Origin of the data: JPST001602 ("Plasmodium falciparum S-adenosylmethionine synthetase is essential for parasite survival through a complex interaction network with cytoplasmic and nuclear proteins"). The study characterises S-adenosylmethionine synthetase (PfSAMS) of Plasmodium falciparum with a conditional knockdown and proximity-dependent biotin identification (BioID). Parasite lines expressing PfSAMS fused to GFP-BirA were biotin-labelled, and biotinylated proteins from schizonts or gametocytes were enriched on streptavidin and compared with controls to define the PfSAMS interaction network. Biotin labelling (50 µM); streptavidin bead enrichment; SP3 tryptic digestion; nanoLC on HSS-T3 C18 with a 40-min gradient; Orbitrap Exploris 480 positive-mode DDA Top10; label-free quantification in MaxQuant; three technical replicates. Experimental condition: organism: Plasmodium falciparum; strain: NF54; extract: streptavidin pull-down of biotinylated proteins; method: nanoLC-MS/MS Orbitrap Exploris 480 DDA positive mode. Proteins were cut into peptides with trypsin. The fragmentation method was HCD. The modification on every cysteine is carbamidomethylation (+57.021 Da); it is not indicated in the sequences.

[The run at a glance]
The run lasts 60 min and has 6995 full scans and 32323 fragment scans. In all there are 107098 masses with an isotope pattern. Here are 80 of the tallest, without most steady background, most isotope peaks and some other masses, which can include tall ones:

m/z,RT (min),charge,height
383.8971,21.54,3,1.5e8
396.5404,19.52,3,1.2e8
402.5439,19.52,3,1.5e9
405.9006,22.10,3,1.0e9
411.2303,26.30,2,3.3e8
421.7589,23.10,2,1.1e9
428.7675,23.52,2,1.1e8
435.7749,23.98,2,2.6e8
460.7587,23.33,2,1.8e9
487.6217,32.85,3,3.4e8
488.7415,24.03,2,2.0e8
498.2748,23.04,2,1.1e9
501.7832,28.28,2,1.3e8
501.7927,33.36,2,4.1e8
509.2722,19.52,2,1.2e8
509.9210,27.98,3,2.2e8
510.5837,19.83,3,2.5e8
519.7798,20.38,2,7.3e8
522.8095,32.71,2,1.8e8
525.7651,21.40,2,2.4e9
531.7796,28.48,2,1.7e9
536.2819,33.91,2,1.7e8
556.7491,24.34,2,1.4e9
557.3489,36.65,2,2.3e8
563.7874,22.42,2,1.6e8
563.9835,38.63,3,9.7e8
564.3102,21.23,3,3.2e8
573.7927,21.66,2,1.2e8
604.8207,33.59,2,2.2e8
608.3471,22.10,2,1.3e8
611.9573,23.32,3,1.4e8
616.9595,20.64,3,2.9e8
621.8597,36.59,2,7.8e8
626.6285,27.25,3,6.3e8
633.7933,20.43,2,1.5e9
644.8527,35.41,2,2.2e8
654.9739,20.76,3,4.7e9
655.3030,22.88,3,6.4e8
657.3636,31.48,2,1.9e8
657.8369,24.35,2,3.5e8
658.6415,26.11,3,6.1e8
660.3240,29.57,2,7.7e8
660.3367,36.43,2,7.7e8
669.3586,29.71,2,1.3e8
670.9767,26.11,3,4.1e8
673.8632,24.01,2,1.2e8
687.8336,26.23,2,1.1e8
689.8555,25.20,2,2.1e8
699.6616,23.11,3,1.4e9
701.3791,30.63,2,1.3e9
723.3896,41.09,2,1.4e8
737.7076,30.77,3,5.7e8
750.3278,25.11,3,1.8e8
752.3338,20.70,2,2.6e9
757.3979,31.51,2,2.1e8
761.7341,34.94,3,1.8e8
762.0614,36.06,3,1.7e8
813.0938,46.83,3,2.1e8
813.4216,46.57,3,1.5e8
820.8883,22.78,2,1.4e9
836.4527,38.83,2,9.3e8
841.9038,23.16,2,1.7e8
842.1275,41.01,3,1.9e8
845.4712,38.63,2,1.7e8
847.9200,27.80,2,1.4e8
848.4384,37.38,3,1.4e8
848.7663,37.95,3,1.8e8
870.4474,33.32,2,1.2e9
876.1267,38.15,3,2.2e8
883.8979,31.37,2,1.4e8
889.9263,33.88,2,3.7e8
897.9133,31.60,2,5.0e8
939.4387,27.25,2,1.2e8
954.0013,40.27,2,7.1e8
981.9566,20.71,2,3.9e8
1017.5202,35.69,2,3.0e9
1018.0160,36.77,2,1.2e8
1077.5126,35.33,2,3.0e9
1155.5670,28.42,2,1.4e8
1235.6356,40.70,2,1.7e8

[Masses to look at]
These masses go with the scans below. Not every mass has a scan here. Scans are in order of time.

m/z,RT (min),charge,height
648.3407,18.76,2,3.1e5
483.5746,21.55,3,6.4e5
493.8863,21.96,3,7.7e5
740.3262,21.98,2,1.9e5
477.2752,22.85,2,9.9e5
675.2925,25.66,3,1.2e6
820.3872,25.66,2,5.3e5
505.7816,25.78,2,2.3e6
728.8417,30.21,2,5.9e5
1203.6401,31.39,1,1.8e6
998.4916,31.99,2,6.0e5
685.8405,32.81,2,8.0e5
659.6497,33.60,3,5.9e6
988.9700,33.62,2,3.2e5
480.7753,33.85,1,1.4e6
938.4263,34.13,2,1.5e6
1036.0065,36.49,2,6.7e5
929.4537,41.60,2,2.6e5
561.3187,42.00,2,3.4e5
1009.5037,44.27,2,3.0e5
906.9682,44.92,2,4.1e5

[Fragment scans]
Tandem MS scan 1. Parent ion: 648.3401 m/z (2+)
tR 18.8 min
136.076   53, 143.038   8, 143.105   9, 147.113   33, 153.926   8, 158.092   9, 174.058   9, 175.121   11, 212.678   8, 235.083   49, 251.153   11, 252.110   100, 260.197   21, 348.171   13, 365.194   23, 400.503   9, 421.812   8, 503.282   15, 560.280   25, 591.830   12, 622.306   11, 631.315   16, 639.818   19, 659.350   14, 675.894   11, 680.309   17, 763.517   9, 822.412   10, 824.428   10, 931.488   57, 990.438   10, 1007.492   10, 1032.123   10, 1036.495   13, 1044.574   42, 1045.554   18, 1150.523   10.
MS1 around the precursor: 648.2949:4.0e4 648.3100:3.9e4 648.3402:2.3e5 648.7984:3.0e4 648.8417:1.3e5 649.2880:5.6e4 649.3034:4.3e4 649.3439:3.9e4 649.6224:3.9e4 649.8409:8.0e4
Peaks accounted for: {"147.113": "y1+", "260.197": "y2+", "503.282": "y4+", "931.488": "y8+", "1044.574": "y9+", "252.110": "b2+", "365.194": "b3+", "680.309": "b6+", "1036.495": "b9+", "235.083": "b2-NH3+", "348.171": "b3-NH3+", "639.818": "parent-NH3++", "251.153": "int(HL)"}
Shortlist:
1) NHLSNNLNEIK (near certain, 99%)

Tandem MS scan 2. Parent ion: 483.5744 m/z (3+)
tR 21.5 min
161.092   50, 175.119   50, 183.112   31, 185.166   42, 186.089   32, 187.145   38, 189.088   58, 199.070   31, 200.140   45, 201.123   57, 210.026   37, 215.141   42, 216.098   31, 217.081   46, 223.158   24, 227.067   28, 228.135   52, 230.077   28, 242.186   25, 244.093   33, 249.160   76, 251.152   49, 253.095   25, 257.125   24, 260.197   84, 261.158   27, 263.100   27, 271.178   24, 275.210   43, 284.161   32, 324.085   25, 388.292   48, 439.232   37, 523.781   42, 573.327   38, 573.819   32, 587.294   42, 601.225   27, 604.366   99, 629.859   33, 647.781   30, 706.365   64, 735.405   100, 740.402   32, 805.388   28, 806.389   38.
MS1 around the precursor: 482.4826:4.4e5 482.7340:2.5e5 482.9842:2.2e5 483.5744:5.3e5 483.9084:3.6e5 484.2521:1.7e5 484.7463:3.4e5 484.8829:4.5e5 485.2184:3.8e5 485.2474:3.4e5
Peaks accounted for: {"275.210": "y2+", "388.292": "y3+", "604.366": "y5+", "735.405": "y6+", "244.093": "b2+", "601.225": "b5+", "227.067": "b2-NH3+", "216.098": "a2+"}
Shortlist:
1) NENNELMSEIKK (near certain, 99%)

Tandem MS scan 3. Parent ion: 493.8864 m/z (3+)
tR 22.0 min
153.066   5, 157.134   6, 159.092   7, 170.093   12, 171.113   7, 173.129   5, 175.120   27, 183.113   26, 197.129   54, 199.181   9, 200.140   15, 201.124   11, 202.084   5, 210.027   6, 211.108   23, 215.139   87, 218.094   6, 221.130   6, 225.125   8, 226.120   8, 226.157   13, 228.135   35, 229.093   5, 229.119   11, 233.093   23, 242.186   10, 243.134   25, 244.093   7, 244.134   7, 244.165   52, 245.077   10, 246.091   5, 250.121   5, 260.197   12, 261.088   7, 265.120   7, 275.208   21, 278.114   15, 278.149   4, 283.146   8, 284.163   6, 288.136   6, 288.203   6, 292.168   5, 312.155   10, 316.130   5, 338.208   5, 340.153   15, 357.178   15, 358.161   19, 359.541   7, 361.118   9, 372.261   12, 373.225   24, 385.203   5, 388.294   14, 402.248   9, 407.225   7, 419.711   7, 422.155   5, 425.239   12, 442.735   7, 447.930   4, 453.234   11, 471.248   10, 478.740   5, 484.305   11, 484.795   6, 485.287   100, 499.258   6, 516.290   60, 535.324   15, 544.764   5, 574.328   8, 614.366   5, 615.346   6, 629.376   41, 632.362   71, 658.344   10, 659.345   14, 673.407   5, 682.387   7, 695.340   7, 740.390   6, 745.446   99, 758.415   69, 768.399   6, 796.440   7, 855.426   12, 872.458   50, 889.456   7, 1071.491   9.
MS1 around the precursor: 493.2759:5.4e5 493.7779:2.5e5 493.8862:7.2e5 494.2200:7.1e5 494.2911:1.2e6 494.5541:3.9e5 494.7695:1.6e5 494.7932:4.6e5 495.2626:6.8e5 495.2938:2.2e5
Peaks accounted for: {"244.165": "y2+", "372.261": "y3+", "535.324": "y4+", "682.387": "y5+", "796.440": "y6+", "478.740": "y7++", "1071.491": "y8+", "278.114": "b2+", "226.157": "y2-H2O+", "261.088": "b2-NH3+", "250.121": "a2+"}
Shortlist:
1) YNMDCNFYKPK (very likely, 90%)
Probable second peptide in the scan: LNELNNLR/2 at m/z 493.28, with y1+ 175.120, b2+ 228.135, y2+ 288.203, b3+ 357.178, y3+ 402.248, y4+ 516.290, y5+ 629.376, y6+ 758.415, y7+ 872.458

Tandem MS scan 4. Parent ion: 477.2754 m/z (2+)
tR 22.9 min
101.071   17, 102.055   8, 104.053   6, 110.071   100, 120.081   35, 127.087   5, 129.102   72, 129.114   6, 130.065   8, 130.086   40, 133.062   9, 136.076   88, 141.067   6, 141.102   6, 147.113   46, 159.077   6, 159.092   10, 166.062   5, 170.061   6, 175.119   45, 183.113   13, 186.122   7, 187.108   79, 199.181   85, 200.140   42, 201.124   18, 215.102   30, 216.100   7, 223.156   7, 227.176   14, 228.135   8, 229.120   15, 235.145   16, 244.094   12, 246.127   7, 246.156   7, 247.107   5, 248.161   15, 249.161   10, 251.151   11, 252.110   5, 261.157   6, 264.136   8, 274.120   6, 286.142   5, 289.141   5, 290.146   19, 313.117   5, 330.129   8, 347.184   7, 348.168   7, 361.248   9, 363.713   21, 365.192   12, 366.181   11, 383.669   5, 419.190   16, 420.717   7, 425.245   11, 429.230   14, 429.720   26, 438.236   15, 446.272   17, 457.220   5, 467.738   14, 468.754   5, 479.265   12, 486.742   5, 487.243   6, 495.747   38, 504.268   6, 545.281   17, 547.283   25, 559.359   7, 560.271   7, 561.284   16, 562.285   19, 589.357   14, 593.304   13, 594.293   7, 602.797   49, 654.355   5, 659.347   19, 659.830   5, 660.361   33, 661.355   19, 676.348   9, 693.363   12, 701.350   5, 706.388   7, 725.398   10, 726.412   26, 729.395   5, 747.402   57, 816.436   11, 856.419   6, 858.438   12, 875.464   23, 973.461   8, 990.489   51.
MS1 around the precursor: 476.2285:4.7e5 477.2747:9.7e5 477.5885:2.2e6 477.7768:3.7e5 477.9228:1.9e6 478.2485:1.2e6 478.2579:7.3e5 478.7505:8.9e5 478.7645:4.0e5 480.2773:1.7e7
Peaks accounted for: {"147.113": "y1+", "248.161": "y2+", "361.248": "y3+", "589.357": "y5+", "726.412": "y6+", "363.713": "y6++", "228.135": "b2+", "365.192": "b3+", "593.304": "b5+", "706.388": "b6+", "129.102": "y1-H2O+", "130.086": "y1-NH3+", "347.184": "b3-H2O+", "348.168": "b3-NH3+", "200.140": "a2+", "468.754": "parent-NH3++", "479.265": "int(LHID)", "110.071": "Imm-H"}
Shortlist:
1) NLHIDITK (near certain, 99%)

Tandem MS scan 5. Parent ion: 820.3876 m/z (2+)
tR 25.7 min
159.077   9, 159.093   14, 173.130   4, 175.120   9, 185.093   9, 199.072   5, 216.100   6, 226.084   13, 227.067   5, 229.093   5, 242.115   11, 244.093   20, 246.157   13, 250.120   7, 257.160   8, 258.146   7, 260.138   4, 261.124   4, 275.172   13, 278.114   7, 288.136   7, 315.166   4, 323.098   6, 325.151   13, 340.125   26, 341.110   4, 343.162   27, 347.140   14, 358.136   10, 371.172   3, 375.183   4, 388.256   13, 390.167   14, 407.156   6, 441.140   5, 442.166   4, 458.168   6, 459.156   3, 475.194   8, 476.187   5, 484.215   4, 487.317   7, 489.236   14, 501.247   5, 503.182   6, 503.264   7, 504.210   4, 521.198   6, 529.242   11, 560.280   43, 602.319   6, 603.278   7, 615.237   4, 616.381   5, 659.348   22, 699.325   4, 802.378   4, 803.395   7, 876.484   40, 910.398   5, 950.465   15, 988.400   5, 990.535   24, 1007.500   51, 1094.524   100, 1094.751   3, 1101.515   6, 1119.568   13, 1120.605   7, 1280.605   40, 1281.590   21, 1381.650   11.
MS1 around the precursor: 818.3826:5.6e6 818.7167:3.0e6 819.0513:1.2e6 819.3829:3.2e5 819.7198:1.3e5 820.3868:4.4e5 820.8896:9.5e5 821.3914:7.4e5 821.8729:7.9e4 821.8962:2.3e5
Peaks accounted for: {"275.172": "y2+", "388.256": "y3+", "876.484": "y7+", "990.535": "y8+", "1119.568": "y9+", "244.093": "b2+", "358.136": "b3+", "521.198": "b4+", "257.160": "y2-H2O+", "258.146": "y2-NH3+", "226.084": "b2-H2O+", "227.067": "b2-NH3+", "340.125": "b3-H2O+", "341.110": "b3-NH3+", "216.100": "a2+", "390.167": "int(PYE)", "407.156": "int(NYE)", "489.236": "int(PYEV)", "504.210": "int(YENP)", "602.319": "int(PYEVI)"}
Shortlist:
1) ENNYENPYEVIQK (near certain, 99%)

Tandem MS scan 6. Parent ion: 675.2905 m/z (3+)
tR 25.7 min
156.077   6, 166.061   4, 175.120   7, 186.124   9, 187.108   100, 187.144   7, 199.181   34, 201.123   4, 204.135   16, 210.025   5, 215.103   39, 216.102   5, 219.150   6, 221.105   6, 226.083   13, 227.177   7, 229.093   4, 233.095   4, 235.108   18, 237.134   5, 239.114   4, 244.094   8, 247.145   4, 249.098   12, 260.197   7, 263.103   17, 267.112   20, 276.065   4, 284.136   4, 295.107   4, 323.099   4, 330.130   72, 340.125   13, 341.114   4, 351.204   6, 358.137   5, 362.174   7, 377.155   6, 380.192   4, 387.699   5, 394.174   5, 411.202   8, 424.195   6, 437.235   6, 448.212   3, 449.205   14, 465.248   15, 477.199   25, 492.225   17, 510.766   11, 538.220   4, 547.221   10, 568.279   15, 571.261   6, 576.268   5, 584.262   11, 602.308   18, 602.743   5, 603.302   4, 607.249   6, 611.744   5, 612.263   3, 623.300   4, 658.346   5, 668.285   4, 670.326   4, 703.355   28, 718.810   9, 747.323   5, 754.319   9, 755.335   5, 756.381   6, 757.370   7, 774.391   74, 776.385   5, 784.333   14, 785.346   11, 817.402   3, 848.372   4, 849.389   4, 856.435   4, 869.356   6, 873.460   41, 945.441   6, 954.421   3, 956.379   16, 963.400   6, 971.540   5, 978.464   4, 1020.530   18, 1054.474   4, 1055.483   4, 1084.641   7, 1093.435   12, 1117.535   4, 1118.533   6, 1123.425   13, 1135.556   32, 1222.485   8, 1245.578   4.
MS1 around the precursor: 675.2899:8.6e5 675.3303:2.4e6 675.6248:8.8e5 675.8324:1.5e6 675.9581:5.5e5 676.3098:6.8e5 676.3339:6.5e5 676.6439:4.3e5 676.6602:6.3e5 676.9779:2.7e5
Peaks accounted for: {"175.120": "y1+", "492.225": "y4+", "607.249": "y5+", "754.319": "y6+", "869.356": "y7+", "956.379": "y8+", "1093.435": "y9+", "547.221": "y9++", "1222.485": "y10+", "611.744": "y10++", "668.285": "y11++", "718.810": "y12++", "784.333": "y13++", "244.094": "b2+", "358.137": "b3+", "538.220": "y9-H2O++", "602.743": "y10-H2O++", "226.083": "b2-H2O+", "340.125": "b3-H2O+", "341.114": "b3-NH3+", "785.346": "b7-NH3+", "216.102": "a2+"}
Shortlist:
1) ENNVMTIEHSDFDGMER (near certain, 99%)

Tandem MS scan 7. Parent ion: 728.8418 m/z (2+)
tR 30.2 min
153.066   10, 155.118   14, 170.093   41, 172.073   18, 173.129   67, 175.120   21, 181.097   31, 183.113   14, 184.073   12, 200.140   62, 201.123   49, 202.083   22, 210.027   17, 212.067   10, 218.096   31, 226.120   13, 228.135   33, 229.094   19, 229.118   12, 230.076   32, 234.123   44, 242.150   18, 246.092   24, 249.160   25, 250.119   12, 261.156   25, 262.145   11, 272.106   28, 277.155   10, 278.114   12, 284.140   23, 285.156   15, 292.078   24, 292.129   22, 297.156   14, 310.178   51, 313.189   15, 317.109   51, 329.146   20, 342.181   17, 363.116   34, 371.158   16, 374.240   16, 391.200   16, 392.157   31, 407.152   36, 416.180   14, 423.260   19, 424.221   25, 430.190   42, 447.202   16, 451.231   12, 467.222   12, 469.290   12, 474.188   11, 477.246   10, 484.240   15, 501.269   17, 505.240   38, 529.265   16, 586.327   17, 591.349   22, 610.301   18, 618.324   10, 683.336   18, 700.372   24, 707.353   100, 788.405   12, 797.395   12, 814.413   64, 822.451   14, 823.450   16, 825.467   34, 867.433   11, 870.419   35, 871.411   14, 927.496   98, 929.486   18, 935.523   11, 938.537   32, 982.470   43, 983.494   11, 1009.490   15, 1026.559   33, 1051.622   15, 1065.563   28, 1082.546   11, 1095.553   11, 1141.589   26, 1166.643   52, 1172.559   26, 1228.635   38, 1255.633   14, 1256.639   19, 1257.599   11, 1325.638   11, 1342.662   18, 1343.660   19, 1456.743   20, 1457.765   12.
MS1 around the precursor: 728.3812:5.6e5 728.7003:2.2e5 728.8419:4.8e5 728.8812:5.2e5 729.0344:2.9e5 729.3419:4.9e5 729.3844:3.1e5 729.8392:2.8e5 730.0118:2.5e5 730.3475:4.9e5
Peaks accounted for: {"261.156": "y2+", "424.221": "y3+", "610.301": "y4+", "707.353": "y5+", "870.419": "y6+", "983.494": "y7+", "246.092": "b2+", "218.096": "a2+"}
Shortlist:
1) NMNNLYPWYNK (very likely, 90%)

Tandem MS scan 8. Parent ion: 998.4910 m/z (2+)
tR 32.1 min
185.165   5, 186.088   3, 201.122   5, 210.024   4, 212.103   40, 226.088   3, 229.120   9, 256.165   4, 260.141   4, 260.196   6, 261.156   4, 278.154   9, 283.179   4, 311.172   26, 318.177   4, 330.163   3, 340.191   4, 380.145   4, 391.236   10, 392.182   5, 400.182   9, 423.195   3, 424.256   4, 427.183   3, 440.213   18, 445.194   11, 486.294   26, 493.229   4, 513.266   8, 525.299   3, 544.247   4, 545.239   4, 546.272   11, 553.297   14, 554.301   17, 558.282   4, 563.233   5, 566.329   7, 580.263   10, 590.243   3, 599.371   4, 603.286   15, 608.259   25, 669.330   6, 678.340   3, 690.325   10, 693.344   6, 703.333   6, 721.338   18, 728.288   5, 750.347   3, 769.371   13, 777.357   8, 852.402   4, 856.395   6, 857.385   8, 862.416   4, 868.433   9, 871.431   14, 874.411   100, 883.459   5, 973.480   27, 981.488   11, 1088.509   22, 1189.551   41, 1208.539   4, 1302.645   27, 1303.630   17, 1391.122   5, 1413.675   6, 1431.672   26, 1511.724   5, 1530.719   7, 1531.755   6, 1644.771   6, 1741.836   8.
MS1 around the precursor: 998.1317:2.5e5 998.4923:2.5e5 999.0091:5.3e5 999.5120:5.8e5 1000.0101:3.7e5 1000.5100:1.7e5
Peaks accounted for: none
Shortlist: none found

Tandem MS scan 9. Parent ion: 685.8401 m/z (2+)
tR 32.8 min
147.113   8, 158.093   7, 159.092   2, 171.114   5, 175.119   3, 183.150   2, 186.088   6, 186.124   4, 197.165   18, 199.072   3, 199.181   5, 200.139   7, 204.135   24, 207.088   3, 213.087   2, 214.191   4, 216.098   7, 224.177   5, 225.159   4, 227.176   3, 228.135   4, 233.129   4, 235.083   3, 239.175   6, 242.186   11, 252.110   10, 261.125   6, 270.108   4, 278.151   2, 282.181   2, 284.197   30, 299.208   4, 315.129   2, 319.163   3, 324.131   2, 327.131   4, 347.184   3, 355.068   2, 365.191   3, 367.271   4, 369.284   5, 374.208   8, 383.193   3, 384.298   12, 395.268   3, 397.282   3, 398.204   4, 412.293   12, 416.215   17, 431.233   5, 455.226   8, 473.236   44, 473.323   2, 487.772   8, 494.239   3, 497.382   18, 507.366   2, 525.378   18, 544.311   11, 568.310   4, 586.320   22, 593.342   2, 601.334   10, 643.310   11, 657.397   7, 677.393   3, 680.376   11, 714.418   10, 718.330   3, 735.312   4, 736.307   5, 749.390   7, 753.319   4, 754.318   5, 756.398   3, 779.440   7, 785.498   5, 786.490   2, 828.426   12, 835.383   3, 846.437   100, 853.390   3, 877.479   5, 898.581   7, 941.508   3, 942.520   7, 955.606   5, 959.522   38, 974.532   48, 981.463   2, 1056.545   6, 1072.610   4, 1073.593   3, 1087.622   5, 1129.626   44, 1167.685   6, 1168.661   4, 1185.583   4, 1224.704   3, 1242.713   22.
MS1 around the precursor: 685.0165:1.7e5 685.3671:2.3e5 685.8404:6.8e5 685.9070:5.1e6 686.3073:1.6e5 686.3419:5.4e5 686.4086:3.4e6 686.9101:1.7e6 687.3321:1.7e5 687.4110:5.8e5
Peaks accounted for: {"175.119": "y1+", "593.342": "y5+", "680.376": "y6+", "779.440": "y7+", "942.520": "y8+", "1056.545": "y9+", "1185.583": "y10+", "186.088": "b2+", "315.129": "b3+", "158.093": "a2+"}
Shortlist:
1) NAENYVSTIFGR (very likely, 90%)
Probable second peptide in the scan: KLGILPYLGPDGK/2 at m/z 685.91, with y1+ 147.113, y2+ 204.135, b2+ 242.186, b3+ 299.208, y3+ 319.163, b4+ 412.293, y4+ 416.215, y5+ 473.236, b5+ 525.378, y6+ 586.320, y7+ 749.390, b7+ 785.498, y8+ 846.437, b8+ 898.581, b9+ 955.606, y9+ 959.522, y10+ 1072.610, y11+ 1129.626, b11+ 1167.685, b12+ 1224.704, y12+ 1242.713

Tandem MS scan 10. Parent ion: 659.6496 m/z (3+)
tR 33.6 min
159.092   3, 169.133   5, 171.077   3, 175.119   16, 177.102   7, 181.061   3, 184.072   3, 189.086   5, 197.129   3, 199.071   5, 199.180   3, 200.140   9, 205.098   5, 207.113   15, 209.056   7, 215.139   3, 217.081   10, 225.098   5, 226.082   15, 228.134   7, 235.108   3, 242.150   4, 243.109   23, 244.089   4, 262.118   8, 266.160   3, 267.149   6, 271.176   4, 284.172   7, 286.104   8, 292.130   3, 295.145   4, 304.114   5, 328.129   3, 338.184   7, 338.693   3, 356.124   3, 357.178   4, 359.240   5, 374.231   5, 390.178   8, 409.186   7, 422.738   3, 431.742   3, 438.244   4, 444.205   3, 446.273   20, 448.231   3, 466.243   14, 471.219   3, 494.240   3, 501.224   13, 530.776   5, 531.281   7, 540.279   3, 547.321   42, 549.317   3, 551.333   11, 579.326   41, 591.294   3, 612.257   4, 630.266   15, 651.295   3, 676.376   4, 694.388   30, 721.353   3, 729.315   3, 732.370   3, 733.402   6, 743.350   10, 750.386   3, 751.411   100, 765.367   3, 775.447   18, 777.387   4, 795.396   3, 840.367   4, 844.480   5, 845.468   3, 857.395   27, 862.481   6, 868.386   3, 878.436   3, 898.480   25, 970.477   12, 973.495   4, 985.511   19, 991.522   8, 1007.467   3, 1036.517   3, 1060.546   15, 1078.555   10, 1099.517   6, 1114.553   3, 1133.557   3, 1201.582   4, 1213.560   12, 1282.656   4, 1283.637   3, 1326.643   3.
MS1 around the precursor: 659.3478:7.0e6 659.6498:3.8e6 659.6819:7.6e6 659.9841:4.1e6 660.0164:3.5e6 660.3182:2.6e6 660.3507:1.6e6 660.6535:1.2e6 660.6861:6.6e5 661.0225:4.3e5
Peaks accounted for: {"284.172": "y2+", "444.205": "y3+", "501.224": "y4+", "630.266": "y5+", "743.350": "y6+", "857.395": "y7+", "970.477": "y8+", "1099.517": "y9+", "1213.560": "y10+", "1326.643": "y11+", "243.109": "b2+", "390.178": "b3+", "651.295": "b5+", "1007.467": "b8+", "266.160": "y2-H2O+", "267.149": "y2-NH3+", "612.257": "y5-H2O+", "840.367": "y7-NH3+", "225.098": "b2-H2O+", "226.082": "b2-NH3+", "357.178": "int(LNE)", "409.186": "int(FFN)", "471.219": "int(NLNE)"}
Shortlist:
1) NQFFNLNEINIEGCHK (near certain, 99%)
Probable second peptide in the scan: IQSHLPVSESFGFTSALR/3 at m/z 659.35, with y1+ 175.119, b2+ 242.150, y3+ 359.240, y4+ 446.273, b4+ 466.243, y5+ 547.321, b5+ 579.326, b6+ 676.376, y6+ 694.388, y7+ 751.411, b7+ 775.447, b8+ 862.481, y8+ 898.480, y9+ 985.511, b9+ 991.522, b10+ 1078.555, y10+ 1114.553, y11+ 1201.582

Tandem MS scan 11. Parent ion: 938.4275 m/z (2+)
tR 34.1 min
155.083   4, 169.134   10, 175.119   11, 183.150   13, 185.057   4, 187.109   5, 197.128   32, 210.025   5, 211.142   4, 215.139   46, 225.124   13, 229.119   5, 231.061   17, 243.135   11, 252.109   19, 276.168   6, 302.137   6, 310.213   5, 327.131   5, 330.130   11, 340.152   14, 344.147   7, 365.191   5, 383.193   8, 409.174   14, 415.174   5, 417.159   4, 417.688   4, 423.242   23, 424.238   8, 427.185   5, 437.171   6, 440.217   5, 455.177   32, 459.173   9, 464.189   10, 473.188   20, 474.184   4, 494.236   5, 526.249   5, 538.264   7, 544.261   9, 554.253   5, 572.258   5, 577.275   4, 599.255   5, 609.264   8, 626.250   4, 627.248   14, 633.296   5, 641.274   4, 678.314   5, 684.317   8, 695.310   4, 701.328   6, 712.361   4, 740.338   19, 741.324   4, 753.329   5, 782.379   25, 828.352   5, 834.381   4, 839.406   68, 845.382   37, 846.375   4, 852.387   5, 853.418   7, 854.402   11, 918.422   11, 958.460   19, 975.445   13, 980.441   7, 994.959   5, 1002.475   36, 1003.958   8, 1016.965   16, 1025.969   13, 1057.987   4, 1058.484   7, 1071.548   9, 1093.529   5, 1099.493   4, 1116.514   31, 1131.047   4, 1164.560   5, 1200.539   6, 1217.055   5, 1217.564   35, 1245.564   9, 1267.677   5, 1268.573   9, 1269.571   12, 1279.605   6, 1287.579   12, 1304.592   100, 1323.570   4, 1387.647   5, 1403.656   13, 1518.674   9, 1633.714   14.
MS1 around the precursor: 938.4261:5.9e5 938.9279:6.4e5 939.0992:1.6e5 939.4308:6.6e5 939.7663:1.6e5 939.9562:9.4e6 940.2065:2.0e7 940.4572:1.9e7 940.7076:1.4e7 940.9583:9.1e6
Peaks accounted for: {"175.119": "y1+", "276.168": "y2+", "423.242": "y3+", "538.264": "y4+", "782.379": "y6+", "839.406": "y7+", "1002.475": "y8+", "1116.514": "y9+", "1217.564": "y10+", "1304.592": "y11+", "1403.656": "y12+", "1518.674": "y13+", "1633.714": "y14+", "243.135": "b2+", "473.188": "b4+", "572.258": "b5+", "1099.493": "y9-NH3+", "1200.539": "y10-NH3+", "1287.579": "y11-NH3+", "225.124": "b2-H2O+", "340.152": "b3-H2O+", "455.177": "b4-H2O+", "554.253": "b5-H2O+", "641.274": "b6-H2O+", "215.139": "a2+", "544.261": "a5+", "155.083": "int(GP)", "187.109": "int(VS)", "229.119": "int(ID)", "231.061": "int(DD)", "302.137": "int(DVS)", "330.130": "int(DDV)", "344.147": "int(IDD)", "417.159": "int(DDVS)"}
Shortlist:
1) EIDDVSTNYGPFDFTR (near certain, 99%)

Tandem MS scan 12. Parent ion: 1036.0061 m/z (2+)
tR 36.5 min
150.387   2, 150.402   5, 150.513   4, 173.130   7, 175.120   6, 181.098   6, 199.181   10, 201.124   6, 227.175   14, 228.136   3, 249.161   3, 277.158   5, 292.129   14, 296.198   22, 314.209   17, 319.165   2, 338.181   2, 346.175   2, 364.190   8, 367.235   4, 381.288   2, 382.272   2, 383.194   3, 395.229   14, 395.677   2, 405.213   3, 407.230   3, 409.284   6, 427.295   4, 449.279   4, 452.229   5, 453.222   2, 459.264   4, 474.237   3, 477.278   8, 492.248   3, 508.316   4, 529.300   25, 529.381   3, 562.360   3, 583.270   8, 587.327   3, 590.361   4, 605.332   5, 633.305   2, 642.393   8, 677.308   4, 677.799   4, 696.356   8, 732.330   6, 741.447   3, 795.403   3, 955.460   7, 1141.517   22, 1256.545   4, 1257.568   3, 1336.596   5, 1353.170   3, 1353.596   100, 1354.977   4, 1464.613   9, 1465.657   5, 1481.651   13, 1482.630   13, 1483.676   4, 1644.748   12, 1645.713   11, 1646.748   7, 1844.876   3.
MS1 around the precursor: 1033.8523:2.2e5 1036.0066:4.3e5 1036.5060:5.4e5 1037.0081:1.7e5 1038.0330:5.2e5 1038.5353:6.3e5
Peaks accounted for: {"175.120": "y1+", "338.181": "y2+", "452.229": "y3+", "583.270": "y4+", "696.356": "y5+", "795.403": "y6+", "955.460": "y7+", "1141.517": "y9+", "1256.545": "y10+", "1353.596": "y11+", "677.308": "y11++", "1481.651": "y12+", "227.175": "b2+", "314.209": "b3+", "427.295": "b4+", "590.361": "b5+", "1464.613": "y12-NH3+", "732.330": "y12-H2O++", "296.198": "b3-H2O+", "409.284": "b4-H2O+", "199.181": "a2+", "562.360": "a5+", "173.130": "int(LS-CO)", "201.124": "int(LS)", "249.161": "int(LY-CO)", "277.158": "int(LY)", "292.129": "int(YQ)", "346.175": "int(SLY-H2O)", "364.190": "int(SLY)", "405.213": "int(LYQ)", "492.248": "int(SLYQ)"}
Shortlist:
1) ILSLYQPDGECVLMNYR (near certain, 99%)

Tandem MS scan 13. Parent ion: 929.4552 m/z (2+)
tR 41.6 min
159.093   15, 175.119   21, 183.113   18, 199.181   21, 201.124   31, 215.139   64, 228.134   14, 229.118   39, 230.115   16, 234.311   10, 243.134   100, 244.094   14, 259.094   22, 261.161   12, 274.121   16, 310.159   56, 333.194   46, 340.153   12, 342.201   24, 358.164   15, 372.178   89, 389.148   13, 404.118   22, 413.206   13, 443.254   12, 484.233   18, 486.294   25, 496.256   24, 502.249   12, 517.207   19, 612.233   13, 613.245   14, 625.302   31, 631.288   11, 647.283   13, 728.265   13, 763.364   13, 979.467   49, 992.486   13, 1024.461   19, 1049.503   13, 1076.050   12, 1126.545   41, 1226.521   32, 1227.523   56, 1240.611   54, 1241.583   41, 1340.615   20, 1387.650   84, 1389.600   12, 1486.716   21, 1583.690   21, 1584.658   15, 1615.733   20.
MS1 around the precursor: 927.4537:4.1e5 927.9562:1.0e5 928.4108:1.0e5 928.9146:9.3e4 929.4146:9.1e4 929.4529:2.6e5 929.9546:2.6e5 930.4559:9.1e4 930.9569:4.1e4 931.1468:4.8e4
Peaks accounted for: {"333.194": "y2+", "496.256": "y3+", "625.302": "y4+", "979.467": "y5+", "1126.545": "y6+", "1387.650": "y8+", "1486.716": "y9+", "1615.733": "y10+", "243.134": "b2+", "372.178": "b3+", "763.364": "b10++", "215.139": "a2+", "201.124": "int(EV-CO)", "229.118": "int(EV)", "259.094": "int(EE)", "340.153": "int(EEV-H2O)", "358.164": "int(EEV)", "502.249": "int(FK(+226.08))", "631.288": "int(FK(+226.08)E)", "647.283": "int(K(+226.08)EY)", "159.093": "Imm-W"}
Shortlist:
1) LEEVFNFK(+226.08)EYWK (very likely, 90%)

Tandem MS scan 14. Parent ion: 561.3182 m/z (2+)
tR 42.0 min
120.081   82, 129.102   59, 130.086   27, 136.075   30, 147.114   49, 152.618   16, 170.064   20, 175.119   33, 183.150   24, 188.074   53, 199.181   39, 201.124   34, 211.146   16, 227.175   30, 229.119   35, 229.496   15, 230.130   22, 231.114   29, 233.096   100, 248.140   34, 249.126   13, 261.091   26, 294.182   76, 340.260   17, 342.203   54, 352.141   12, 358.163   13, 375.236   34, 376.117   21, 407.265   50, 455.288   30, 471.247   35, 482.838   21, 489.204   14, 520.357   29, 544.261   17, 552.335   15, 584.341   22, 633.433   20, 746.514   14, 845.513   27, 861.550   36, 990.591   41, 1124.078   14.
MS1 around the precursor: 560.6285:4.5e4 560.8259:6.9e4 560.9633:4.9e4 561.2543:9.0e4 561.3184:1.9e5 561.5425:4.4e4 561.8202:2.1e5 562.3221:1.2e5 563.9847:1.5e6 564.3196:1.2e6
Peaks accounted for: {"147.114": "y1+", "294.182": "y2+", "407.265": "y3+", "520.357": "y4+", "633.433": "y5+", "746.514": "y6+", "861.550": "y7+", "990.591": "y8+", "261.091": "b2+", "376.117": "b3+", "489.204": "b4+", "129.102": "y1-H2O+", "130.086": "y1-NH3+", "233.096": "a2+", "199.181": "int(LL-CO)", "201.124": "int(DL-CO)", "227.175": "int(LL)", "229.119": "int(DL)", "340.260": "int(LLI)", "342.203": "int(DLL)", "358.163": "int(EDL)", "455.288": "int(DLLI)", "471.247": "int(EDLL)", "120.081": "Imm-F"}
Shortlist:
1) MEDLLIIFK (near certain, 99%)

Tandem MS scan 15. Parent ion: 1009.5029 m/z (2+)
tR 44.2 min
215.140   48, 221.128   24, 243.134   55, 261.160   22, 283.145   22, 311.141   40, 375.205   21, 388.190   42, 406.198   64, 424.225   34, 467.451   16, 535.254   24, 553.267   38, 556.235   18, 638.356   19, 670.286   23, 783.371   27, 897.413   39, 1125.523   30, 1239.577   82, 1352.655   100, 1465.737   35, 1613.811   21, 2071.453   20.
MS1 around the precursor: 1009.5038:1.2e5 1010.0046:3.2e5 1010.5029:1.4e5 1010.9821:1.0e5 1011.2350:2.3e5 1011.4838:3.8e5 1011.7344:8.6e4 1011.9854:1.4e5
Peaks accounted for: {"670.286": "y5+", "783.371": "y6+", "897.413": "y7+", "1125.523": "y9+", "1239.577": "y10+", "1352.655": "y11+", "1465.737": "y12+", "243.134": "b2+", "406.198": "b3+", "553.267": "b4+", "388.190": "b3-H2O+", "535.254": "b4-H2O+", "215.140": "a2+", "261.160": "int(FL)", "283.145": "int(YF-CO)", "311.141": "int(YF)", "424.225": "int(LYF)"}
Shortlist:
1) ELYFLINDINLNMYDK (near certain, 99%)

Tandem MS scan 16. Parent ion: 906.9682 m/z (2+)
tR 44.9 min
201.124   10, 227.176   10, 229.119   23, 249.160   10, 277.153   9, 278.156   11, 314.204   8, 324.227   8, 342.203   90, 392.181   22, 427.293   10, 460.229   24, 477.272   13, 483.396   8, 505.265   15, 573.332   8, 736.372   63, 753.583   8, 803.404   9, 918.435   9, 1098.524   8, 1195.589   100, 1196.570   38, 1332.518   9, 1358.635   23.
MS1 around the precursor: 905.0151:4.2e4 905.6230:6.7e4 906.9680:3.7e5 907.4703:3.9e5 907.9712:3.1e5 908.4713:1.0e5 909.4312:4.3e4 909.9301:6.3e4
Peaks accounted for: {"278.156": "y2+", "736.372": "y6+", "1098.524": "y9+", "1195.589": "y10+", "1358.635": "y11+", "229.119": "b2+", "342.203": "b3+", "201.124": "a2+", "314.204": "a3+", "227.176": "int(LL)", "249.160": "int(LY-CO)", "277.153": "int(LY)", "505.265": "int(DLLY)"}
Shortlist:
1) LDLLYPSFQPFVDMK (near certain, 99%)

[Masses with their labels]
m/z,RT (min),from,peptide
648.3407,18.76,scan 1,NHLSNNLNEIK
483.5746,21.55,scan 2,NENNELMSEIKK
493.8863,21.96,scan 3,YNMDCNFYKPK
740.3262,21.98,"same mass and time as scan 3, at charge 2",YNMDCNFYKPK
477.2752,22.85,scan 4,NLHIDITK
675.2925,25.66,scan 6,ENNVMTIEHSDFDGMER
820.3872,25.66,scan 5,ENNYENPYEVIQK
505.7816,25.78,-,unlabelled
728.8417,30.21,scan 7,NMNNLYPWYNK
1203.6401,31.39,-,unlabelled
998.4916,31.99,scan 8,unlabelled
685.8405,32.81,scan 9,NAENYVSTIFGR
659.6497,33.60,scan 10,NQFFNLNEINIEGCHK
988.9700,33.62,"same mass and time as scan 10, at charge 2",NQFFNLNEINIEGCHK
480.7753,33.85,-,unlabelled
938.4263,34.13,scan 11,EIDDVSTNYGPFDFTR
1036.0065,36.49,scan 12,ILSLYQPDGECVLMNYR
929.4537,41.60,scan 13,LEEVFNFK(+226.08)EYWK
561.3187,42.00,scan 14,MEDLLIIFK
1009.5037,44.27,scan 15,ELYFLINDINLNMYDK
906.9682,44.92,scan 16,LDLLYPSFQPFVDMK